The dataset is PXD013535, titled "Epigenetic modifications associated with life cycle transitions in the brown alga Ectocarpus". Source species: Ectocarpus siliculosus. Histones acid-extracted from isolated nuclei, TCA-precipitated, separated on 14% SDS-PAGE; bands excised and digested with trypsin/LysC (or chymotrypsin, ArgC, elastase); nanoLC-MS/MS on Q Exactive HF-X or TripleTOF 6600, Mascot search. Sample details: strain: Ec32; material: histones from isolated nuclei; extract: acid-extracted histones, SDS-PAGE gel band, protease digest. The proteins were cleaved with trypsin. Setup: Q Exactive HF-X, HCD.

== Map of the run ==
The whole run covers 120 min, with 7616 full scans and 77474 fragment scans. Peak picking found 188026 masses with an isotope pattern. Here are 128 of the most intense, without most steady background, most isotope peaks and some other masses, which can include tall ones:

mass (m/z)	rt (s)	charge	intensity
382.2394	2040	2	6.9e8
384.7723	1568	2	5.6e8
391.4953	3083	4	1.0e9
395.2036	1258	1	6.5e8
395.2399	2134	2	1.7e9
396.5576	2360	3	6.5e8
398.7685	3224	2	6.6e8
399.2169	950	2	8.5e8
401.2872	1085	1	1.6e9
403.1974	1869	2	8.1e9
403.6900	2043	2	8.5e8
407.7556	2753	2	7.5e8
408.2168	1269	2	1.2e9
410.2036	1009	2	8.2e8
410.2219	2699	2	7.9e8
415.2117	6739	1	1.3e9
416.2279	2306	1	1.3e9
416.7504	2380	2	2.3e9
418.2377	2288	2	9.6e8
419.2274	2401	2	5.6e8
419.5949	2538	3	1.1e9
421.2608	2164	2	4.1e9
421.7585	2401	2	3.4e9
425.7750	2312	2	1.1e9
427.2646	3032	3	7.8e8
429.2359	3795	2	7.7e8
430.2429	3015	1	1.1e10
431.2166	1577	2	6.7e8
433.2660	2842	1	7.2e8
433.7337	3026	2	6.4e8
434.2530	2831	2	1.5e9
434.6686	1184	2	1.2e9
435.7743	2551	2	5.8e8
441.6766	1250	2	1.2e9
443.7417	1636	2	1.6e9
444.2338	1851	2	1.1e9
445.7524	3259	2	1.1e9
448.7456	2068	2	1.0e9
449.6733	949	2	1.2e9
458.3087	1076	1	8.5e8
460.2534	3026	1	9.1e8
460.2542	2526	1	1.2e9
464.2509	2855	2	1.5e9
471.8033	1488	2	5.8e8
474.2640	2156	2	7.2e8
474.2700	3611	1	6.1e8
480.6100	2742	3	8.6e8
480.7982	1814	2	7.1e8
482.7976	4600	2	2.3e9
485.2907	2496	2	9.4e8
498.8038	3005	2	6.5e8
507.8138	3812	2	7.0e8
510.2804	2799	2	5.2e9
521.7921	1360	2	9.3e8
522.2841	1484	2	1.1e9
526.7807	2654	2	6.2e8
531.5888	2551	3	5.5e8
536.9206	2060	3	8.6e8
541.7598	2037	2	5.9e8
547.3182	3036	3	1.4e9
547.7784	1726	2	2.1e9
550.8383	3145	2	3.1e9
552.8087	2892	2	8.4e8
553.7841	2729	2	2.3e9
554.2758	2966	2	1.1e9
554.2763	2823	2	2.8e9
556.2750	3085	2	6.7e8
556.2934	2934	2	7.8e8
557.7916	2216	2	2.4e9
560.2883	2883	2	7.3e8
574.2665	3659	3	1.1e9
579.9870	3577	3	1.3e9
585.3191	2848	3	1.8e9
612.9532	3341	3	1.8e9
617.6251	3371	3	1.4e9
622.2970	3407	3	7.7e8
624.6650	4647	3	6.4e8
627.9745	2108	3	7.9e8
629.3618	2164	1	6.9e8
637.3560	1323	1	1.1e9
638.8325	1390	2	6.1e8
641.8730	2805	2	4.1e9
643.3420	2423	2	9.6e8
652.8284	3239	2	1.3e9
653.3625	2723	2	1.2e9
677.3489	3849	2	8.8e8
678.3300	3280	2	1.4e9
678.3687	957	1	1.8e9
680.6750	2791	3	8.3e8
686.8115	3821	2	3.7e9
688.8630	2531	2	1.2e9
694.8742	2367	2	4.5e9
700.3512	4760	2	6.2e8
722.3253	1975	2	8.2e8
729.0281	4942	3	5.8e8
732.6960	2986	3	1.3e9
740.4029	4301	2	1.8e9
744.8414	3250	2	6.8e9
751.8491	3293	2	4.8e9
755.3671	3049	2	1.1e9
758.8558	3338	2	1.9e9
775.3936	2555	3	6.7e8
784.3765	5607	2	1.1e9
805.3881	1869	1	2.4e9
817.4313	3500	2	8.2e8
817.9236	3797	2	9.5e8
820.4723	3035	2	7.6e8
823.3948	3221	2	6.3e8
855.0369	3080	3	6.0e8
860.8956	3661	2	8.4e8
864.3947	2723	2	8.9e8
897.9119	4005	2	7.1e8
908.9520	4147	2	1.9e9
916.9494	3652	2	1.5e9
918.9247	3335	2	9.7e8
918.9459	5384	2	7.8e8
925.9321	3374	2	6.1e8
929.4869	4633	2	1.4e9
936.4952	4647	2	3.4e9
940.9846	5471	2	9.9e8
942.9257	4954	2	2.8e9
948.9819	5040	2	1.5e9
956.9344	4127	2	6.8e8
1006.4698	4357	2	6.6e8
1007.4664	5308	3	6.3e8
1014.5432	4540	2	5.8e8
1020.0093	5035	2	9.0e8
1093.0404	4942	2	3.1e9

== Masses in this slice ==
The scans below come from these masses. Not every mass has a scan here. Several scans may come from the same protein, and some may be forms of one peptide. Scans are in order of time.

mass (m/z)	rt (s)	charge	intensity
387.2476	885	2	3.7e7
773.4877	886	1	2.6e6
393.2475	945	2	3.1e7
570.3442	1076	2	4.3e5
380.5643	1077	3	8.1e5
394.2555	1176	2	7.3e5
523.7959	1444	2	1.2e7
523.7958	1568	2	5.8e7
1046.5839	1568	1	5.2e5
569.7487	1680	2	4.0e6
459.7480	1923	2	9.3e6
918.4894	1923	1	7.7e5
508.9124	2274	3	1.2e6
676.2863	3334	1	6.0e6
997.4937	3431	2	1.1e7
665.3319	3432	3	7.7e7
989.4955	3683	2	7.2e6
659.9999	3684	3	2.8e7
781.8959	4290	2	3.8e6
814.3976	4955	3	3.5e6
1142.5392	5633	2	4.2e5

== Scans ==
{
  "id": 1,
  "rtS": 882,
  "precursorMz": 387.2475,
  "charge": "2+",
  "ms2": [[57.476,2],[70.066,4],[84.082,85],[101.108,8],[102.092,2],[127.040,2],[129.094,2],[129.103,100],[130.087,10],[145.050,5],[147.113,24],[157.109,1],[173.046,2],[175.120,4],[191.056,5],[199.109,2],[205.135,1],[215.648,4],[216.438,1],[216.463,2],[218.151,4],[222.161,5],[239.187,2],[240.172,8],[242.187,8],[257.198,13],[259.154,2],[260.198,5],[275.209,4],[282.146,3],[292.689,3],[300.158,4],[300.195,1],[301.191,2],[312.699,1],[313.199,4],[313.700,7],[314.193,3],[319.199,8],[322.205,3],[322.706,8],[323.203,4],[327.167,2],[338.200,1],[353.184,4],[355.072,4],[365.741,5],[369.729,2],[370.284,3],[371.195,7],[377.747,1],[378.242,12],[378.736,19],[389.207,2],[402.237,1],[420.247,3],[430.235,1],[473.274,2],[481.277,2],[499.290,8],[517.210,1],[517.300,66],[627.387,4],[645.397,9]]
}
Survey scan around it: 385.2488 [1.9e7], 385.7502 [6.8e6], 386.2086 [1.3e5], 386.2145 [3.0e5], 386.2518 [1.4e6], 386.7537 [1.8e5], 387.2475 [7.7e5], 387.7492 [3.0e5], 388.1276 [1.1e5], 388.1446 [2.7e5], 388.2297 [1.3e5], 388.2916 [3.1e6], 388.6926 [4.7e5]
Match: KKPTTAK
Chance of being right: 99%
Fragment annotation: 147.113 -> y1, 218.151 -> y2, 319.199 -> y3, 420.247 -> y4, 517.300 -> y5, 259.154 -> y5++, 645.397 -> y6, 323.203 -> y6++, 257.198 -> b2, 627.387 -> b6, 314.193 -> b6++, 129.103 -> y1-H2O, 130.087 -> y1-NH3, 301.191 -> y3-H2O, 402.237 -> y4-H2O, 499.290 -> y5-H2O, 239.187 -> b2-H2O, 240.172 -> b2-NH3, 101.108 -> a1, 378.242 -> prec-H2O++, 378.736 -> prec-NH3++, 199.109 -> int. PT, 282.146 -> int. PTT-H2O, 300.158 -> int. PTT, 371.195 -> int. PTTA, 70.066 -> imm P, 84.082 -> imm K-NH3

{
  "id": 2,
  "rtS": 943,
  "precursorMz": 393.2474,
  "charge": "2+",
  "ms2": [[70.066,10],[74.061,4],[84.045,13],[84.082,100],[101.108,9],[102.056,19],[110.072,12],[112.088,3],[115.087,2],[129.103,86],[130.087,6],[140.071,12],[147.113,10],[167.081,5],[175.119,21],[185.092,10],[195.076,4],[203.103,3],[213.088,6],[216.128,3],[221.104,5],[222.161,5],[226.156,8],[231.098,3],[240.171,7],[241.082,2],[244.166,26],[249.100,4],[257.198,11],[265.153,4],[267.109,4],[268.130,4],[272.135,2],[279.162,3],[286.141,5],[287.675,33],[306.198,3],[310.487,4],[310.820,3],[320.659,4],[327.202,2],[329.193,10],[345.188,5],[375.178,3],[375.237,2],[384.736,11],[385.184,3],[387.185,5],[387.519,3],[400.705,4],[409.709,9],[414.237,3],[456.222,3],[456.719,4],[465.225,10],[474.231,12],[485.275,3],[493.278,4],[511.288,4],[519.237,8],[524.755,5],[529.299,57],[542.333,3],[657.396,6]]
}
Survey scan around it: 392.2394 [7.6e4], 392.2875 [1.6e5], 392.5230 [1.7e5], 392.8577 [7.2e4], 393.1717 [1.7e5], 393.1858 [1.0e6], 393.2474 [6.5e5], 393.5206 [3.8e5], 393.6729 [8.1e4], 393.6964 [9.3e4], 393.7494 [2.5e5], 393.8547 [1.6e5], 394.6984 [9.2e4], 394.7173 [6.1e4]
Match: KKPSTPK
Chance of being right: 45%
Fragment annotation: 147.113 -> y1, 244.166 -> y2, 529.299 -> y5, 265.153 -> y5++, 657.396 -> y6, 257.198 -> b2, 542.333 -> b5, 129.103 -> y1-H2O, 130.087 -> y1-NH3, 226.156 -> y2-H2O, 327.202 -> y3-H2O, 414.237 -> y4-H2O, 511.288 -> y5-H2O, 240.171 -> b2-NH3, 101.108 -> a1, 384.736 -> prec-NH3++, 268.130 -> int. PST-H2O, 286.141 -> int. PST, 70.066 -> imm P, 74.061 -> imm T, 84.082 -> imm K-NH3

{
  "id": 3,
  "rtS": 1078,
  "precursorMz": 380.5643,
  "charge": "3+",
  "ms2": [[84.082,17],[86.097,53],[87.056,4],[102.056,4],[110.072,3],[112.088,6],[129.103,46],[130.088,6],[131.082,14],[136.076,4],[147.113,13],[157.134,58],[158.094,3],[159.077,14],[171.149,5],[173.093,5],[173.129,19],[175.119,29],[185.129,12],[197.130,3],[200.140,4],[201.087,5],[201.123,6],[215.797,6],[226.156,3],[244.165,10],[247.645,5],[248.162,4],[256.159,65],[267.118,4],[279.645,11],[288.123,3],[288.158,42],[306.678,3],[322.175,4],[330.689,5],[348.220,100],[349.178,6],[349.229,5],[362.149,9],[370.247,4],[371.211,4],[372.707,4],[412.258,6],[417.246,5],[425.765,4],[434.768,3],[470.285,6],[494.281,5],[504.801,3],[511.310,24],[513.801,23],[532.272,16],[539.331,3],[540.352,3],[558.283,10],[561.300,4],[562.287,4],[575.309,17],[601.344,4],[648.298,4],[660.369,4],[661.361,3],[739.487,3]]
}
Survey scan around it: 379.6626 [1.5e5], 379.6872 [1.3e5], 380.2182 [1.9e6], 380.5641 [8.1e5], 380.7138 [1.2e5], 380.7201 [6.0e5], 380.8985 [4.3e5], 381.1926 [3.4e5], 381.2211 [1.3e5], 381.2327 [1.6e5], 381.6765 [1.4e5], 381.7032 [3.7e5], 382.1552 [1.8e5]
Match: LSAEAKKPAPK
Chance of being right: 99%
Fragment annotation: 147.113 -> y1, 244.165 -> y2, 412.258 -> y4, 540.352 -> y5, 739.487 -> y7, 370.247 -> y7++, 434.768 -> y8++, 470.285 -> y9++, 513.801 -> y10++, 201.123 -> b2, 129.103 -> y1-H2O, 130.088 -> y1-NH3, 226.156 -> y2-H2O, 425.765 -> y8-H2O++, 504.801 -> y10-H2O++, 173.129 -> a2, 288.123 -> int. SAE, 84.082 -> imm K-NH3, 86.097 -> imm L/I, 102.056 -> imm E

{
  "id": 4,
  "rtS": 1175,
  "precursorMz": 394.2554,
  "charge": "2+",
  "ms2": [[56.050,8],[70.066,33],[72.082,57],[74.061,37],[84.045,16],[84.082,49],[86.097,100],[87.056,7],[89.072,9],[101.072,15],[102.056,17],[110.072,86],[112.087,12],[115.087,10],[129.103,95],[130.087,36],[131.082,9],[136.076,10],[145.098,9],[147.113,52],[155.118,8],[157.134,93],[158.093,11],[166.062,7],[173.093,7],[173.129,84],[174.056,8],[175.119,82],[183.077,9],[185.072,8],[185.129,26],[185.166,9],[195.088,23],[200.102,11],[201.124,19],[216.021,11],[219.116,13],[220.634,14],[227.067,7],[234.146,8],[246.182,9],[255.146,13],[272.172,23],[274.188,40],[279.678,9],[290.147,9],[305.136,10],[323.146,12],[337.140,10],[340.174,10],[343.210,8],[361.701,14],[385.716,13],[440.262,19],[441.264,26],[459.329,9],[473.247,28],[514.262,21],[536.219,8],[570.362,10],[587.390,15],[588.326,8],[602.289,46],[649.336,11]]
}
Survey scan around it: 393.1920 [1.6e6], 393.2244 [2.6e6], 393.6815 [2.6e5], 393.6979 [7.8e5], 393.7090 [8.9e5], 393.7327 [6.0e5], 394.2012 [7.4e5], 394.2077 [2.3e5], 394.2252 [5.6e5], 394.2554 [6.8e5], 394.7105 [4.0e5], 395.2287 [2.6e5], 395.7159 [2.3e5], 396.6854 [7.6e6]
Match: SIQAIKK
Chance of being right: 30%
Fragment annotation: 147.113 -> y1, 459.329 -> y4, 587.390 -> y5, 201.124 -> b2, 129.103 -> y1-H2O, 130.087 -> y1-NH3, 570.362 -> y5-NH3, 173.129 -> a2, 84.045 -> imm Q-NH3, 84.082 -> imm K-NH3, 86.097 -> imm L/I, 101.072 -> imm Q

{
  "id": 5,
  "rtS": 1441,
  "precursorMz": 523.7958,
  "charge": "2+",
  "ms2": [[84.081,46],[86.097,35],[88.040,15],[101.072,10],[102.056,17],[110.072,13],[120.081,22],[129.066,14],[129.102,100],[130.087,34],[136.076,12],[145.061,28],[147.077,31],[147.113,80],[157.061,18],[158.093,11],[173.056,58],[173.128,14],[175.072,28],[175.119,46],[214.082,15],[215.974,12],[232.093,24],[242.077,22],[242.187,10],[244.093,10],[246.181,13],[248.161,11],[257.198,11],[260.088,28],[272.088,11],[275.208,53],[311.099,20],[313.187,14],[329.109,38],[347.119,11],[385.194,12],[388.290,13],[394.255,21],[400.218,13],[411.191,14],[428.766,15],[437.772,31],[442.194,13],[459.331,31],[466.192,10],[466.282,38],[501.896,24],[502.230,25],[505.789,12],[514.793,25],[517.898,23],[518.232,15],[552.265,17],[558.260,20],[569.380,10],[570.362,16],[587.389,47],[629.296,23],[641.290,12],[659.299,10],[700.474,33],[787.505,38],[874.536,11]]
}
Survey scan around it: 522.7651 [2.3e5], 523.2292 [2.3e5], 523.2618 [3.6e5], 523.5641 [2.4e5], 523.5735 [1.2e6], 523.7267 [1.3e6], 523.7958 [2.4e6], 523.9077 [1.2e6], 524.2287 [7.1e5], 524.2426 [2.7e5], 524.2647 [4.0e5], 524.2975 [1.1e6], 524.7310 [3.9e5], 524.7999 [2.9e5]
Match: N[Deamidated]GSSIQAIKK
Chance of being right: 99%
Fragment annotation: 147.113 -> y1, 275.208 -> y2, 388.290 -> y3, 459.331 -> y4, 587.389 -> y5, 700.474 -> y6, 787.505 -> y7, 394.255 -> y7++, 874.536 -> y8, 437.772 -> y8++, 466.282 -> y9++, 173.056 -> b2, 260.088 -> b3, 347.119 -> b4, 659.299 -> b7, 129.102 -> y1-H2O, 130.087 -> y1-NH3, 257.198 -> y2-H2O, 570.362 -> y5-NH3, 428.766 -> y8-H2O++, 242.077 -> b3-H2O, 329.109 -> b4-H2O, 442.194 -> b5-H2O, 641.290 -> b7-H2O, 88.040 -> a1, 145.061 -> a2, 232.093 -> a3, 514.793 -> prec-H2O++, 147.077 -> int. SS-CO, 157.061 -> int. SS-H2O, 175.072 -> int. SS, 242.187 -> int. IK, 313.187 -> int. IQA, 400.218 -> int. SIQA, 84.081 -> imm K-NH3, 86.097 -> imm L/I, 101.072 -> imm Q

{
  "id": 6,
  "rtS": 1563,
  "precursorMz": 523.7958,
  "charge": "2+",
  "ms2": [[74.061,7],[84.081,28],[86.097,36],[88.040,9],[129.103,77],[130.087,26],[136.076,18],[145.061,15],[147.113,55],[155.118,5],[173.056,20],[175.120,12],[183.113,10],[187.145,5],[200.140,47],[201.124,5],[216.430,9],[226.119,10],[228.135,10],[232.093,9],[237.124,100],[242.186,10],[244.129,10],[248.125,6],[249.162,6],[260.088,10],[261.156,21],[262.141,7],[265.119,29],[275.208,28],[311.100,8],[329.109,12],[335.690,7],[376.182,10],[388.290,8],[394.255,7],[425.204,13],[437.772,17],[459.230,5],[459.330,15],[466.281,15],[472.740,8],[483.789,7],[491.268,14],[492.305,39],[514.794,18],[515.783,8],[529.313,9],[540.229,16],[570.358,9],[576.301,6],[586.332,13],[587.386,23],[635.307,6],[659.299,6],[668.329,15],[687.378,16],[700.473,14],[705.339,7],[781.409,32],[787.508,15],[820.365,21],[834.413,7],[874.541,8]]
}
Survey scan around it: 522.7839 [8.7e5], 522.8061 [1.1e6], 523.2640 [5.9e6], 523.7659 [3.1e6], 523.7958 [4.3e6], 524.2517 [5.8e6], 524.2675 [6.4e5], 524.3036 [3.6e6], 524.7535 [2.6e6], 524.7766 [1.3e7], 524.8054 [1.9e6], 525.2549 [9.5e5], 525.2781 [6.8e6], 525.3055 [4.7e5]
Same precursor as scan 5, but 2 min later. Recurring here: scan 5's y4, y5, y6, y7, y7++, y8, y8++ and y9++.
Match: N[Deamidated]GSSIQAIKK
Chance of being right: 99%
Fragment annotation: 147.113 -> y1, 275.208 -> y2, 388.290 -> y3, 459.330 -> y4, 587.386 -> y5, 700.473 -> y6, 787.508 -> y7, 394.255 -> y7++, 874.541 -> y8, 437.772 -> y8++, 466.281 -> y9++, 173.056 -> b2, 260.088 -> b3, 659.299 -> b7, 129.103 -> y1-H2O, 130.087 -> y1-NH3, 570.358 -> y5-NH3, 329.109 -> b4-H2O, 88.040 -> a1, 145.061 -> a2, 232.093 -> a3, 514.794 -> prec-H2O++, 84.081 -> imm K-NH3, 86.097 -> imm L/I

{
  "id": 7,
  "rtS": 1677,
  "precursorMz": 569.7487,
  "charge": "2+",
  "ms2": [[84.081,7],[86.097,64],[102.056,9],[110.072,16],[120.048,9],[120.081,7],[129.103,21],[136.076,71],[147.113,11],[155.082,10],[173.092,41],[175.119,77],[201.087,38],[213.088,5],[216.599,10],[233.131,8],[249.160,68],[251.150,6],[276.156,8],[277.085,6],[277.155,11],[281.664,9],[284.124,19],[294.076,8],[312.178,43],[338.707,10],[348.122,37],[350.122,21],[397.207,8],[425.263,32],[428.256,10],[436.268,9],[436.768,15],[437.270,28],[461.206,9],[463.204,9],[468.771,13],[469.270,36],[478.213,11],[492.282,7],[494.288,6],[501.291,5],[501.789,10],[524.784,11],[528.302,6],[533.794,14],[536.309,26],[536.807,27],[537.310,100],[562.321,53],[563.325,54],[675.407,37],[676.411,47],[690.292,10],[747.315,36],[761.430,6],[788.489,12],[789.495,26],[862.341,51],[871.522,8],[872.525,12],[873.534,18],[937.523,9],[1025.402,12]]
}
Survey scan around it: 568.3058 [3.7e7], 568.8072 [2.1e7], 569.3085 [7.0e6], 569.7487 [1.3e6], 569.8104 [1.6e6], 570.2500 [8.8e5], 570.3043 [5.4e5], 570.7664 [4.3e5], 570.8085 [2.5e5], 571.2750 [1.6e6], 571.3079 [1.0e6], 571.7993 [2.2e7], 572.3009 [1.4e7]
Match: LYDGPDSDEK
Chance of being right: 99%
Fragment annotation: 147.113 -> y1, 276.156 -> y2, 478.213 -> y4, 690.292 -> y6, 747.315 -> y7, 862.341 -> y8, 1025.402 -> y9, 277.155 -> b2, 129.103 -> y1-H2O, 249.160 -> a2, 84.081 -> imm K-NH3, 86.097 -> imm L/I, 102.056 -> imm E, 136.076 -> imm Y
Probable second peptide in the scan: AEM[Oxidation]ILHLHR (2+), giving 175.119 -> y1, 201.087 -> b2, 312.178 -> y2, 348.122 -> b3, 425.263 -> y3, 461.206 -> b4, 562.321 -> y4, 675.407 -> y5, 788.489 -> y6

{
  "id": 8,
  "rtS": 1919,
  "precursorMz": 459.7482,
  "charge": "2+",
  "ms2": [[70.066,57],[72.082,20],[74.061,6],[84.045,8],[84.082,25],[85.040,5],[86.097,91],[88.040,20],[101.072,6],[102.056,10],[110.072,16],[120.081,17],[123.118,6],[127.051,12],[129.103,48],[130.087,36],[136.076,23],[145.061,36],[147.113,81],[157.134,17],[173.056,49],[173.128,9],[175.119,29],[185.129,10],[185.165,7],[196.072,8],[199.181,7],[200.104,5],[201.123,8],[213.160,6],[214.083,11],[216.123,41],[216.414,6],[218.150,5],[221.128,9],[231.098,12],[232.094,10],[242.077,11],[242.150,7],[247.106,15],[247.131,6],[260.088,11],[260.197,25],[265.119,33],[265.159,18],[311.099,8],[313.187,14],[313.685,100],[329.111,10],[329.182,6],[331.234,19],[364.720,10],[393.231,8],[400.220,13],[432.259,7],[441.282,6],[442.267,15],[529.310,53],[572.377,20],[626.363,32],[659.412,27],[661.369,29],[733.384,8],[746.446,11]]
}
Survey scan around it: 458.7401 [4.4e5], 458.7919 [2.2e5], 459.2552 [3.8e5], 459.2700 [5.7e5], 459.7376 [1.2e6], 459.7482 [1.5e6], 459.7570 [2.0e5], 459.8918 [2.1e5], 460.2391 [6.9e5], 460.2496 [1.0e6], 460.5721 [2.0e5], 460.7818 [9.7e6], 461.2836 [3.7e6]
Relative to scan 5, this peptide measures about 128.10 Da lighter. Recurring here: scan 5's b2, b3 and y1. Moved by the same mass: scan 5's y3 to 260.197 (y2 here), y4 to 331.234 (y3 here), y6 to 572.377 (y5 here), y7 to 659.412 (y6 here), y8 to 746.446 (y7 here).
Match: N[Deamidated]GSSIQAIK
Chance of being right: 98%
Fragment annotation: 147.113 -> y1, 260.197 -> y2, 331.234 -> y3, 572.377 -> y5, 659.412 -> y6, 746.446 -> y7, 173.056 -> b2, 260.088 -> b3, 129.103 -> y1-H2O, 130.087 -> y1-NH3, 441.282 -> y4-H2O, 442.267 -> y4-NH3, 364.720 -> y7-H2O++, 393.231 -> y8-H2O++, 242.077 -> b3-H2O, 329.111 -> b4-H2O, 88.040 -> a1, 145.061 -> a2, 232.094 -> a3, 313.187 -> int. IQA, 329.182 -> int. SIQ, 400.220 -> int. SIQA, 84.045 -> imm Q-NH3, 84.082 -> imm K-NH3, 86.097 -> imm L/I, 101.072 -> imm Q

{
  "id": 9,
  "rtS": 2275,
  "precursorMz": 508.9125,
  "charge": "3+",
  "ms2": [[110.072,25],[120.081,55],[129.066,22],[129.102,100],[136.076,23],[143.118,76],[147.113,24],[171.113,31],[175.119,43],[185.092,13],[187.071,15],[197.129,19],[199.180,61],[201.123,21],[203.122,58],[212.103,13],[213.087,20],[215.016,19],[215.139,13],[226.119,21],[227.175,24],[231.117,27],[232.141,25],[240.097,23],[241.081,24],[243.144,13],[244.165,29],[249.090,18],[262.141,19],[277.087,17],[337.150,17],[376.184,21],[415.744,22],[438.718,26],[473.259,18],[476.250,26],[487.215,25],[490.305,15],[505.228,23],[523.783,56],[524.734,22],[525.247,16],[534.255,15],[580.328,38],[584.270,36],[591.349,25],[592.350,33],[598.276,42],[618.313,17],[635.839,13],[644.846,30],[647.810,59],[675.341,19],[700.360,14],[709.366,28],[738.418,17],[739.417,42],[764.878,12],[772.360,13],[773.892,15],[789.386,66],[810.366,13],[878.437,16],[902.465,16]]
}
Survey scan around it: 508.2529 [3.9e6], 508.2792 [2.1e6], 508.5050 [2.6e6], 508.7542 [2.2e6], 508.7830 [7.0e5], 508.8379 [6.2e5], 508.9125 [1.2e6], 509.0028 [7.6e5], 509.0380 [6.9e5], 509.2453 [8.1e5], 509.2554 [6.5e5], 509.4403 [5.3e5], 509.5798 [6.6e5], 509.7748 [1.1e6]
Match: MVVFGDSNADTGRR
Chance of being right: 99%
Fragment annotation: 175.119 -> y1, 675.341 -> y6, 789.386 -> y7, 438.718 -> y8++, 524.734 -> y10++, 598.276 -> y11++, 647.810 -> y12++, 231.117 -> b2, 772.360 -> y7-NH3, 203.122 -> a2, 120.081 -> imm F

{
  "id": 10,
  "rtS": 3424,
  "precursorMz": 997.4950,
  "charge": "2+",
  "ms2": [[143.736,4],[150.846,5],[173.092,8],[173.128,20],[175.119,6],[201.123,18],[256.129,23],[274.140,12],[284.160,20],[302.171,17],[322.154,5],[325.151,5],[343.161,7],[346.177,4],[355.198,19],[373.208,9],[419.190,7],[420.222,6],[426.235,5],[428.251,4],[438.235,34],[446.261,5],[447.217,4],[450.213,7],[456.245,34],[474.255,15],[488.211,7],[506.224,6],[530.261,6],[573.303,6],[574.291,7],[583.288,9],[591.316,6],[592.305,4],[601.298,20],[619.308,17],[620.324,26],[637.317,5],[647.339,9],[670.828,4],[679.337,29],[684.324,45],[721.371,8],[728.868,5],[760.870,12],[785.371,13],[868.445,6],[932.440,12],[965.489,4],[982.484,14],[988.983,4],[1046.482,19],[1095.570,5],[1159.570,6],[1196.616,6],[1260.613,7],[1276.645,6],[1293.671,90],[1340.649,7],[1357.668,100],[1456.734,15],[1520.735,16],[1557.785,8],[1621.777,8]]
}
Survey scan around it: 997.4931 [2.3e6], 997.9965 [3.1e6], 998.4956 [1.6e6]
Match: SITATYPTLNFTPHQM[Oxidation]R
Chance of being right: 99%
Fragment annotation: 175.119 -> y1, 322.154 -> y2, 450.213 -> y3, 684.324 -> y5, 785.371 -> y6, 932.440 -> y7, 1046.482 -> y8, 1159.570 -> y9, 1260.613 -> y10, 1357.668 -> y11, 679.337 -> y11++, 1520.735 -> y12, 760.870 -> y12++, 1621.777 -> y13, 201.123 -> b2, 302.171 -> b3, 373.208 -> b4, 474.255 -> b5, 637.317 -> b6, 620.324 -> y5-CH4SO, 721.371 -> y6-CH4SO, 868.445 -> y7-CH4SO, 982.484 -> y8-CH4SO, 1095.570 -> y9-CH4SO, 1196.616 -> y10-CH4SO, 1293.671 -> y11-CH4SO, 1340.649 -> y11-NH3, 647.339 -> y11-CH4SO++, 670.828 -> y11-NH3++, 1456.734 -> y12-CH4SO, 728.868 -> y12-CH4SO++, 1557.785 -> y13-CH4SO, 284.160 -> b3-H2O, 355.198 -> b4-H2O, 456.245 -> b5-H2O, 619.308 -> b6-H2O, 173.128 -> a2, 446.261 -> a5, 965.489 -> prec-CH4SO++, 988.983 -> prec-NH3++, 173.092 -> int. TA, 256.129 -> int. TAT-H2O, 274.140 -> int. TAT, 346.177 -> int. FTP, 426.235 -> int. PTLN, 573.303 -> int. PTLNF

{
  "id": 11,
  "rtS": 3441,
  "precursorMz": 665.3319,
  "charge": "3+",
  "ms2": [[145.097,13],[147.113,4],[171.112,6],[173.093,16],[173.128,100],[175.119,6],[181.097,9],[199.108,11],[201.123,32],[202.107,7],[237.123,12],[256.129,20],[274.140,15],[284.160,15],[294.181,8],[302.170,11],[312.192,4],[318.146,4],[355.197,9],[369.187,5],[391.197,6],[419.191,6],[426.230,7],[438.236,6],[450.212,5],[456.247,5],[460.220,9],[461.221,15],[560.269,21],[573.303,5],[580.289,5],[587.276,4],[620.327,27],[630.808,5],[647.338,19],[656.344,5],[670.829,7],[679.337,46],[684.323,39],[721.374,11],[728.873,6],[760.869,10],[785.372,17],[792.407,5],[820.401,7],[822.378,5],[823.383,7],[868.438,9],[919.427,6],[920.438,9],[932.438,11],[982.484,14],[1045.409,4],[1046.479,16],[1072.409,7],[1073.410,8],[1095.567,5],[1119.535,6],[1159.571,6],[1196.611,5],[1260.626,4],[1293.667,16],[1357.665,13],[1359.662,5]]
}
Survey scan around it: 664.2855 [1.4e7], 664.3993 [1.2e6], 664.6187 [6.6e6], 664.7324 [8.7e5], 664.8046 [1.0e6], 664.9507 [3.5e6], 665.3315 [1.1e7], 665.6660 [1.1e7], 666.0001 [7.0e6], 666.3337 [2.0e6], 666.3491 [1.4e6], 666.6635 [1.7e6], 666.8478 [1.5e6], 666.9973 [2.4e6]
The same neutral mass as scan 10, in a different charge state and at about the same time. Shared peaks include that scan's y6, y7, y8, y9, y10, y11, y11++ and y12++.
Match: SITATYPTLNFTPHQM[Oxidation]R
Chance of being right: 99%
Fragment annotation: 175.119 -> y1, 450.212 -> y3, 587.276 -> y4, 684.323 -> y5, 785.372 -> y6, 932.438 -> y7, 1046.479 -> y8, 1159.571 -> y9, 580.289 -> y9++, 1260.626 -> y10, 630.808 -> y10++, 1357.665 -> y11, 679.337 -> y11++, 760.869 -> y12++, 201.123 -> b2, 302.170 -> b3, 620.327 -> y5-CH4SO, 721.374 -> y6-CH4SO, 868.438 -> y7-CH4SO, 982.484 -> y8-CH4SO, 1095.567 -> y9-CH4SO, 1196.611 -> y10-CH4SO, 1293.667 -> y11-CH4SO, 647.338 -> y11-CH4SO++, 670.829 -> y11-NH3++, 728.873 -> y12-CH4SO++, 284.160 -> b3-H2O, 355.197 -> b4-H2O, 456.247 -> b5-H2O, 173.128 -> a2, 145.097 -> int. TA-CO, 171.112 -> int. PT-CO, 173.093 -> int. TA, 181.097 -> int. PT-H2O, 199.108 -> int. PT, 256.129 -> int. TAT-H2O, 274.140 -> int. TAT, 294.181 -> int. PTL-H2O, 312.192 -> int. PTL, 460.220 -> int. NFTP, 573.303 -> int. PTLNF

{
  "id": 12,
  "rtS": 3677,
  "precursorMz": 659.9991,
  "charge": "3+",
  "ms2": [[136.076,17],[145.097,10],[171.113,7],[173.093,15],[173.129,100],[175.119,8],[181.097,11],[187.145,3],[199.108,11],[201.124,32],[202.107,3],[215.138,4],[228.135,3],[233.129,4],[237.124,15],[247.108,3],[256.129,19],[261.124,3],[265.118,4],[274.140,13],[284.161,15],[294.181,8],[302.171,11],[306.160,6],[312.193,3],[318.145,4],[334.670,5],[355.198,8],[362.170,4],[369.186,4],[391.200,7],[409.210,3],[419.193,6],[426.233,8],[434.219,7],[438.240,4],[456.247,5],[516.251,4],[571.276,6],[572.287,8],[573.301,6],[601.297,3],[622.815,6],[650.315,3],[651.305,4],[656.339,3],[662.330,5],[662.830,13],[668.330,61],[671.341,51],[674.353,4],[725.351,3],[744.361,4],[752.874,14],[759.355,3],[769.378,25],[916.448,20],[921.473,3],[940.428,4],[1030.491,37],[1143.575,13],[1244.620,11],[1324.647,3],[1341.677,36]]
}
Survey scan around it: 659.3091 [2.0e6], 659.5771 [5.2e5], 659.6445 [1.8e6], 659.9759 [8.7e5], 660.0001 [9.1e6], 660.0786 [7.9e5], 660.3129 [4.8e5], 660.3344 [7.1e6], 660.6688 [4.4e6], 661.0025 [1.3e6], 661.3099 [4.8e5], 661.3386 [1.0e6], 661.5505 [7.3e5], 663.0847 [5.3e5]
Relative to scan 11, this peptide measures about 16.00 Da lighter. Shared peaks include that scan's b2, b3 and y1. Shifted by that mass: scan 11's y3 to 434.219, y4 to 571.276, y5 to 668.330, y6 to 769.378, y7 to 916.448.
Match: SITATYPTLNFTPHQMR
Chance of being right: 99%
Fragment annotation: 175.119 -> y1, 306.160 -> y2, 434.219 -> y3, 571.276 -> y4, 668.330 -> y5, 334.670 -> y5++, 769.378 -> y6, 916.448 -> y7, 1030.491 -> y8, 1143.575 -> y9, 572.287 -> y9++, 1244.620 -> y10, 622.815 -> y10++, 1341.677 -> y11, 671.341 -> y11++, 752.874 -> y12++, 201.124 -> b2, 302.171 -> b3, 651.305 -> y5-NH3, 1324.647 -> y11-NH3, 662.330 -> y11-H2O++, 662.830 -> y11-NH3++, 744.361 -> y12-NH3++, 284.161 -> b3-H2O, 355.198 -> b4-H2O, 456.247 -> b5-H2O, 173.129 -> a2, 145.097 -> int. TA-CO, 171.113 -> int. PT-CO, 173.093 -> int. TA, 181.097 -> int. PT-H2O, 187.145 -> int. IT-CO, 199.108 -> int. PT, 215.138 -> int. IT, 228.135 -> int. LN, 233.129 -> int. YP-CO, 237.124 -> int. TY-CO, 247.108 -> int. TY-H2O, 256.129 -> int. TAT-H2O, 261.124 -> int. YP, 265.118 -> int. TY, 274.140 -> int. TAT, 294.181 -> int. PTL-H2O, 312.193 -> int. PTL, 362.170 -> int. TYP, 426.233 -> int. PTLN, 573.301 -> int. PTLNF, 674.353 -> int. PTLNFT, 136.076 -> imm Y

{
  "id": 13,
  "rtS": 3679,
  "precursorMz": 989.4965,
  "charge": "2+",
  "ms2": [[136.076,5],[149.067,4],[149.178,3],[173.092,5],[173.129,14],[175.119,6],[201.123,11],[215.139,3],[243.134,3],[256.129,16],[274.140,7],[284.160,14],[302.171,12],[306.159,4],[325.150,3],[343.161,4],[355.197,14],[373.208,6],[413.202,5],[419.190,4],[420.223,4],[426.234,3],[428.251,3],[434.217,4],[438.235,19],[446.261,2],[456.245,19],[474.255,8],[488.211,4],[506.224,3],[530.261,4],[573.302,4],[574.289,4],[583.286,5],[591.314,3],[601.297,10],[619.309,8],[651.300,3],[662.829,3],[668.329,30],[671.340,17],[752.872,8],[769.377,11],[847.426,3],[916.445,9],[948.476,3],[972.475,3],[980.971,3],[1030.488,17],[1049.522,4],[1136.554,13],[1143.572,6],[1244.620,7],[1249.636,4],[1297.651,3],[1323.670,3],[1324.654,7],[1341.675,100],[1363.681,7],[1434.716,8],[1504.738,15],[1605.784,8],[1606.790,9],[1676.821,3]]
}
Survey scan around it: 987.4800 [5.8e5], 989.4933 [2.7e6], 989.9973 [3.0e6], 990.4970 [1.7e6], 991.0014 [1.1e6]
The same neutral mass as scan 12, at another charge and at about the same time. Recurring here: that scan's y6, y7, y8, y9, y10, y11, y11++ and y12++.
Match: SITATYPTLNFTPHQMR
Chance of being right: 99%
Fragment annotation: 175.119 -> y1, 306.159 -> y2, 434.217 -> y3, 668.329 -> y5, 769.377 -> y6, 916.445 -> y7, 1030.488 -> y8, 1143.572 -> y9, 1244.620 -> y10, 1341.675 -> y11, 671.340 -> y11++, 1504.738 -> y12, 752.872 -> y12++, 1605.784 -> y13, 1676.821 -> y14, 201.123 -> b2, 302.171 -> b3, 373.208 -> b4, 474.255 -> b5, 651.300 -> y5-NH3, 1323.670 -> y11-H2O, 1324.654 -> y11-NH3, 662.829 -> y11-NH3++, 284.160 -> b3-H2O, 355.197 -> b4-H2O, 456.245 -> b5-H2O, 619.309 -> b6-H2O, 173.129 -> a2, 446.261 -> a5, 173.092 -> int. TA, 215.139 -> int. IT, 256.129 -> int. TAT-H2O, 274.140 -> int. TAT, 426.234 -> int. PTLN, 573.302 -> int. PTLNF, 136.076 -> imm Y, 1606.790 -> y13 isotope

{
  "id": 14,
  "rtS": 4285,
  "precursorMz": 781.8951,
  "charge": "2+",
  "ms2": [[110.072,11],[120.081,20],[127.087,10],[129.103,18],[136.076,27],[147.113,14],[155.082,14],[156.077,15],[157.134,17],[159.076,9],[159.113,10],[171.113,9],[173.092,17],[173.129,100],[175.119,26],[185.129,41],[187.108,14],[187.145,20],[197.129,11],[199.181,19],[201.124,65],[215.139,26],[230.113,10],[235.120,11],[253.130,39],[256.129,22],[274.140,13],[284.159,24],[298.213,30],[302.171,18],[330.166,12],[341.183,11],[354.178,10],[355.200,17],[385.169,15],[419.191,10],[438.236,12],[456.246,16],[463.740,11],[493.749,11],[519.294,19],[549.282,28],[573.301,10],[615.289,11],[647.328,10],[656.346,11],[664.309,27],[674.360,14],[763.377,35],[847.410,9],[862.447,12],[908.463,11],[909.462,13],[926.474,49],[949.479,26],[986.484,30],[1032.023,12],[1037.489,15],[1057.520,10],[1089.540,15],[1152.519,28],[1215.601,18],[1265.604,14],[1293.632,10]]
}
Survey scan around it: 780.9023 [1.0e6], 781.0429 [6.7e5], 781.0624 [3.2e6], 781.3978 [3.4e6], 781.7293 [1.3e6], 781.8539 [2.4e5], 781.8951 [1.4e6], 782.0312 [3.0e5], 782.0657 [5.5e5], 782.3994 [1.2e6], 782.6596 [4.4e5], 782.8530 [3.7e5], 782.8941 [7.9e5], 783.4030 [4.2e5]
Against scan 12, this peptide measures about 415.20 Da lighter. Shared peaks include that scan's b2 and b3. Moved by the same mass: scan 12's y4 to 156.077 (y1 here), y5 to 253.130 (y2 here), y6 to 354.178 (y3 here), y8 to 615.289 (y5 here), y11 to 926.474 (y8 here).
Match: SITATYPTLNFTPH
Chance of being right: 99%
Fragment annotation: 156.077 -> y1, 253.130 -> y2, 354.178 -> y3, 615.289 -> y5, 926.474 -> y8, 463.740 -> y8++, 1089.540 -> y9, 201.124 -> b2, 302.171 -> b3, 235.120 -> y2-H2O, 908.463 -> y8-H2O, 284.159 -> b3-H2O, 355.200 -> b4-H2O, 456.246 -> b5-H2O, 1293.632 -> b12-NH3, 173.129 -> a2, 256.129 -> int. TAT-H2O, 274.140 -> int. TAT, 573.301 -> int. PTLNF, 110.072 -> imm H, 120.081 -> imm F, 136.076 -> imm Y, 909.462 -> y8-H2O isotope

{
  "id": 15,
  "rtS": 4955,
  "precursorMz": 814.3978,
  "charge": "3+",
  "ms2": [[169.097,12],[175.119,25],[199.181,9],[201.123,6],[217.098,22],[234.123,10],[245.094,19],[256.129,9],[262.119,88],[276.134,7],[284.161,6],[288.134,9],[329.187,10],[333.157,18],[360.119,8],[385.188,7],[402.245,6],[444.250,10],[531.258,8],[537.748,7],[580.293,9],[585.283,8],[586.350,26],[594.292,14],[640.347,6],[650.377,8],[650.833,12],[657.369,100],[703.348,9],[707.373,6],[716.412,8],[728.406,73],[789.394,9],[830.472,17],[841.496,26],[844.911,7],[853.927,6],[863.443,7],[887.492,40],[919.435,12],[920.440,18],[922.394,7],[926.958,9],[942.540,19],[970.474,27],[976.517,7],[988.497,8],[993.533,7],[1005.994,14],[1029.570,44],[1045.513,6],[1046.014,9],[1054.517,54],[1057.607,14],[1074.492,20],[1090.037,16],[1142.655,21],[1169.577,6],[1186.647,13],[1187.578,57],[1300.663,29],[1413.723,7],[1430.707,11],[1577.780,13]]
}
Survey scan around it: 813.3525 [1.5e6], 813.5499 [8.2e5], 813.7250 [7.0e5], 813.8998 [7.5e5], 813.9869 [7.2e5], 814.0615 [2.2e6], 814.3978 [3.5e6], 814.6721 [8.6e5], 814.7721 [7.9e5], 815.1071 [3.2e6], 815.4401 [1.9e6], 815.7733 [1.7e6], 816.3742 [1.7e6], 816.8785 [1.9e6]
Match: FNAPASFQFEDEGIGPFPWKR as its M+1 isotope
Chance of being right: 99%
Fragment annotation: 175.119 -> y1, 586.350 -> y4, 830.472 -> y6, 887.492 -> y7, 444.250 -> y7++, 1057.607 -> y9, 1186.647 -> y10, 1430.707 -> y12, 1577.780 -> y13, 789.394 -> y13++, 926.958 -> y15++, 970.474 -> y16++, 1005.994 -> y17++, 1054.517 -> y18++, 703.348 -> y18+++, 1090.037 -> y19++, 262.119 -> b2, 333.157 -> b3, 844.911 -> y14-NH3++, 1045.513 -> y18-H2O++, 1046.014 -> y18-NH3++, 245.094 -> b2-NH3, 234.123 -> a2, 169.097 -> int. AP, 256.129 -> int. PAS, 276.134 -> int. FQ, 531.258 -> int. PASFQ

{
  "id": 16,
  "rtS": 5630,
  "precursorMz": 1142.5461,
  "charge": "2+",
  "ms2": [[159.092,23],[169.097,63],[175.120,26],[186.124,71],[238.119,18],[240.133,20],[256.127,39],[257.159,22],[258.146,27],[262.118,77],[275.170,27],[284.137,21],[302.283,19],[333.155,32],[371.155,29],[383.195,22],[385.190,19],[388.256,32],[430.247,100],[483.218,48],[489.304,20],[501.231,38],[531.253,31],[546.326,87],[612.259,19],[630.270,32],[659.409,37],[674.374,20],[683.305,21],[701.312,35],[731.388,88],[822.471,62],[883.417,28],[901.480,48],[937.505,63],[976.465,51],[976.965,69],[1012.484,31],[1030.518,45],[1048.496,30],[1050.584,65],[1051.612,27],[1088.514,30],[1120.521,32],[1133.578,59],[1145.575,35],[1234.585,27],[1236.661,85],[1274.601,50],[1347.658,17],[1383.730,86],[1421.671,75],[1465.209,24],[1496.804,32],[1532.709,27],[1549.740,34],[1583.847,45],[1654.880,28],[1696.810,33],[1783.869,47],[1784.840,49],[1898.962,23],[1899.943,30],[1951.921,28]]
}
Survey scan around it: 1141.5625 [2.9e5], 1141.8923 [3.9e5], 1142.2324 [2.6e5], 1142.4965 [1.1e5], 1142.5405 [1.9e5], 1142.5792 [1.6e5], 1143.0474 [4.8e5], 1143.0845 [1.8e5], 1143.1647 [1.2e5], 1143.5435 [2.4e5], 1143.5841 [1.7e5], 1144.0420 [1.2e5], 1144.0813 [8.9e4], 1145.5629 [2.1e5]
Match: FNAPASFQFEDEGIGPFPWK
Chance of being right: 90%
Fragment annotation: 430.247 -> y3, 674.374 -> y5, 731.388 -> y6, 901.480 -> y8, 1030.518 -> y9, 1145.575 -> y10, 1274.601 -> y11, 1421.671 -> y12, 1549.740 -> y13, 1696.810 -> y14, 976.465 -> y17++, 262.118 -> b2, 333.155 -> b3, 1951.921 -> b18, 1532.709 -> y13-NH3, 883.417 -> y15-H2O++, 240.133 -> int. APA, 531.253 -> int. PASFQ, 159.092 -> imm W, 976.965 -> y17++ isotope
Probable second peptide in the scan: EAGKDEASLFWLDYLGTLQK (2+), giving 275.170 -> y2, 388.256 -> y3, 489.304 -> y4, 501.231 -> b5, 546.326 -> y5, 630.270 -> b6, 659.409 -> y6, 701.312 -> b7, 822.471 -> y7, 937.505 -> y8, 1048.496 -> b10, 1050.584 -> y9, 1236.661 -> y10, 1347.658 -> b12, 1383.730 -> y11, 1583.847 -> y13, 1654.880 -> y14, 1898.962 -> y16

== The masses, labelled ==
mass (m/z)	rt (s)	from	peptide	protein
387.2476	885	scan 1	KKPTTAK	Histone H1 (D7G189)
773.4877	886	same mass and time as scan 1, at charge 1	KKPTTAK	Histone H1 (D7G189)
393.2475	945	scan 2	KKPSTPK (only a guess)	Histone H1 (D7G189), if the peptide is right
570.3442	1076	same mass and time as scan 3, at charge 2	LSAEAKKPAPK	Histone H1 (D7G189)
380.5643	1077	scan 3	LSAEAKKPAPK	Histone H1 (D7G189)
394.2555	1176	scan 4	SIQAIKK (only a guess)	Histone H1 (D7G189), if the peptide is right
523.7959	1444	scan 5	N[Deamidated]GSSIQAIKK	Histone H1 (D7G189)
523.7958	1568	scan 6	N[Deamidated]GSSIQAIKK	Histone H1 (D7G189)
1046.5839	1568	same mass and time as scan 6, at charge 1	N[Deamidated]GSSIQAIKK	Histone H1 (D7G189)
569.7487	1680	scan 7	LYDGPDSDEK	Uncharacterized protein (D7FJN0)
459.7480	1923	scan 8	N[Deamidated]GSSIQAIK	Histone H1 (D7G189)
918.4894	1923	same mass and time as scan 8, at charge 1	N[Deamidated]GSSIQAIK	Histone H1 (D7G189)
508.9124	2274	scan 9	MVVFGDSNADTGRR	Uncharacterized protein (D7FJN0)
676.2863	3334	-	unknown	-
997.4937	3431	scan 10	SITATYPTLNFTPHQM[Oxidation]R	Histone H1 (D7G189)
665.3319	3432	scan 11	SITATYPTLNFTPHQM[Oxidation]R	Histone H1 (D7G189)
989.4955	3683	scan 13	SITATYPTLNFTPHQMR	Histone H1 (D7G189)
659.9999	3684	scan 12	SITATYPTLNFTPHQMR	Histone H1 (D7G189)
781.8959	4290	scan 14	SITATYPTLNFTPH	Histone H1 (D7G189)
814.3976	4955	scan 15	FNAPASFQFEDEGIGPFPWKR as its M+1 isotope	Uncharacterized protein (D7FJN0)
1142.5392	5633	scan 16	FNAPASFQFEDEGIGPFPWK	Uncharacterized protein (D7FJN0)

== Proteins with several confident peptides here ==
- Scans 1, 3, 5, 6, 8, 10, 11, 12, 13 and 14: 6 peptides of Histone H1 (Esi_0442_0012, D7G189). These scans cover residues 23-49, 70-80 and 131-137 of its 163 residues. Scans 2 and 4 may belong here too.
- Scans 7, 9, 15 and 16: 4 peptides of Uncharacterized protein (Esi_0135_0027, D7FJN0). These scans cover residues 45-89 of its 444 residues.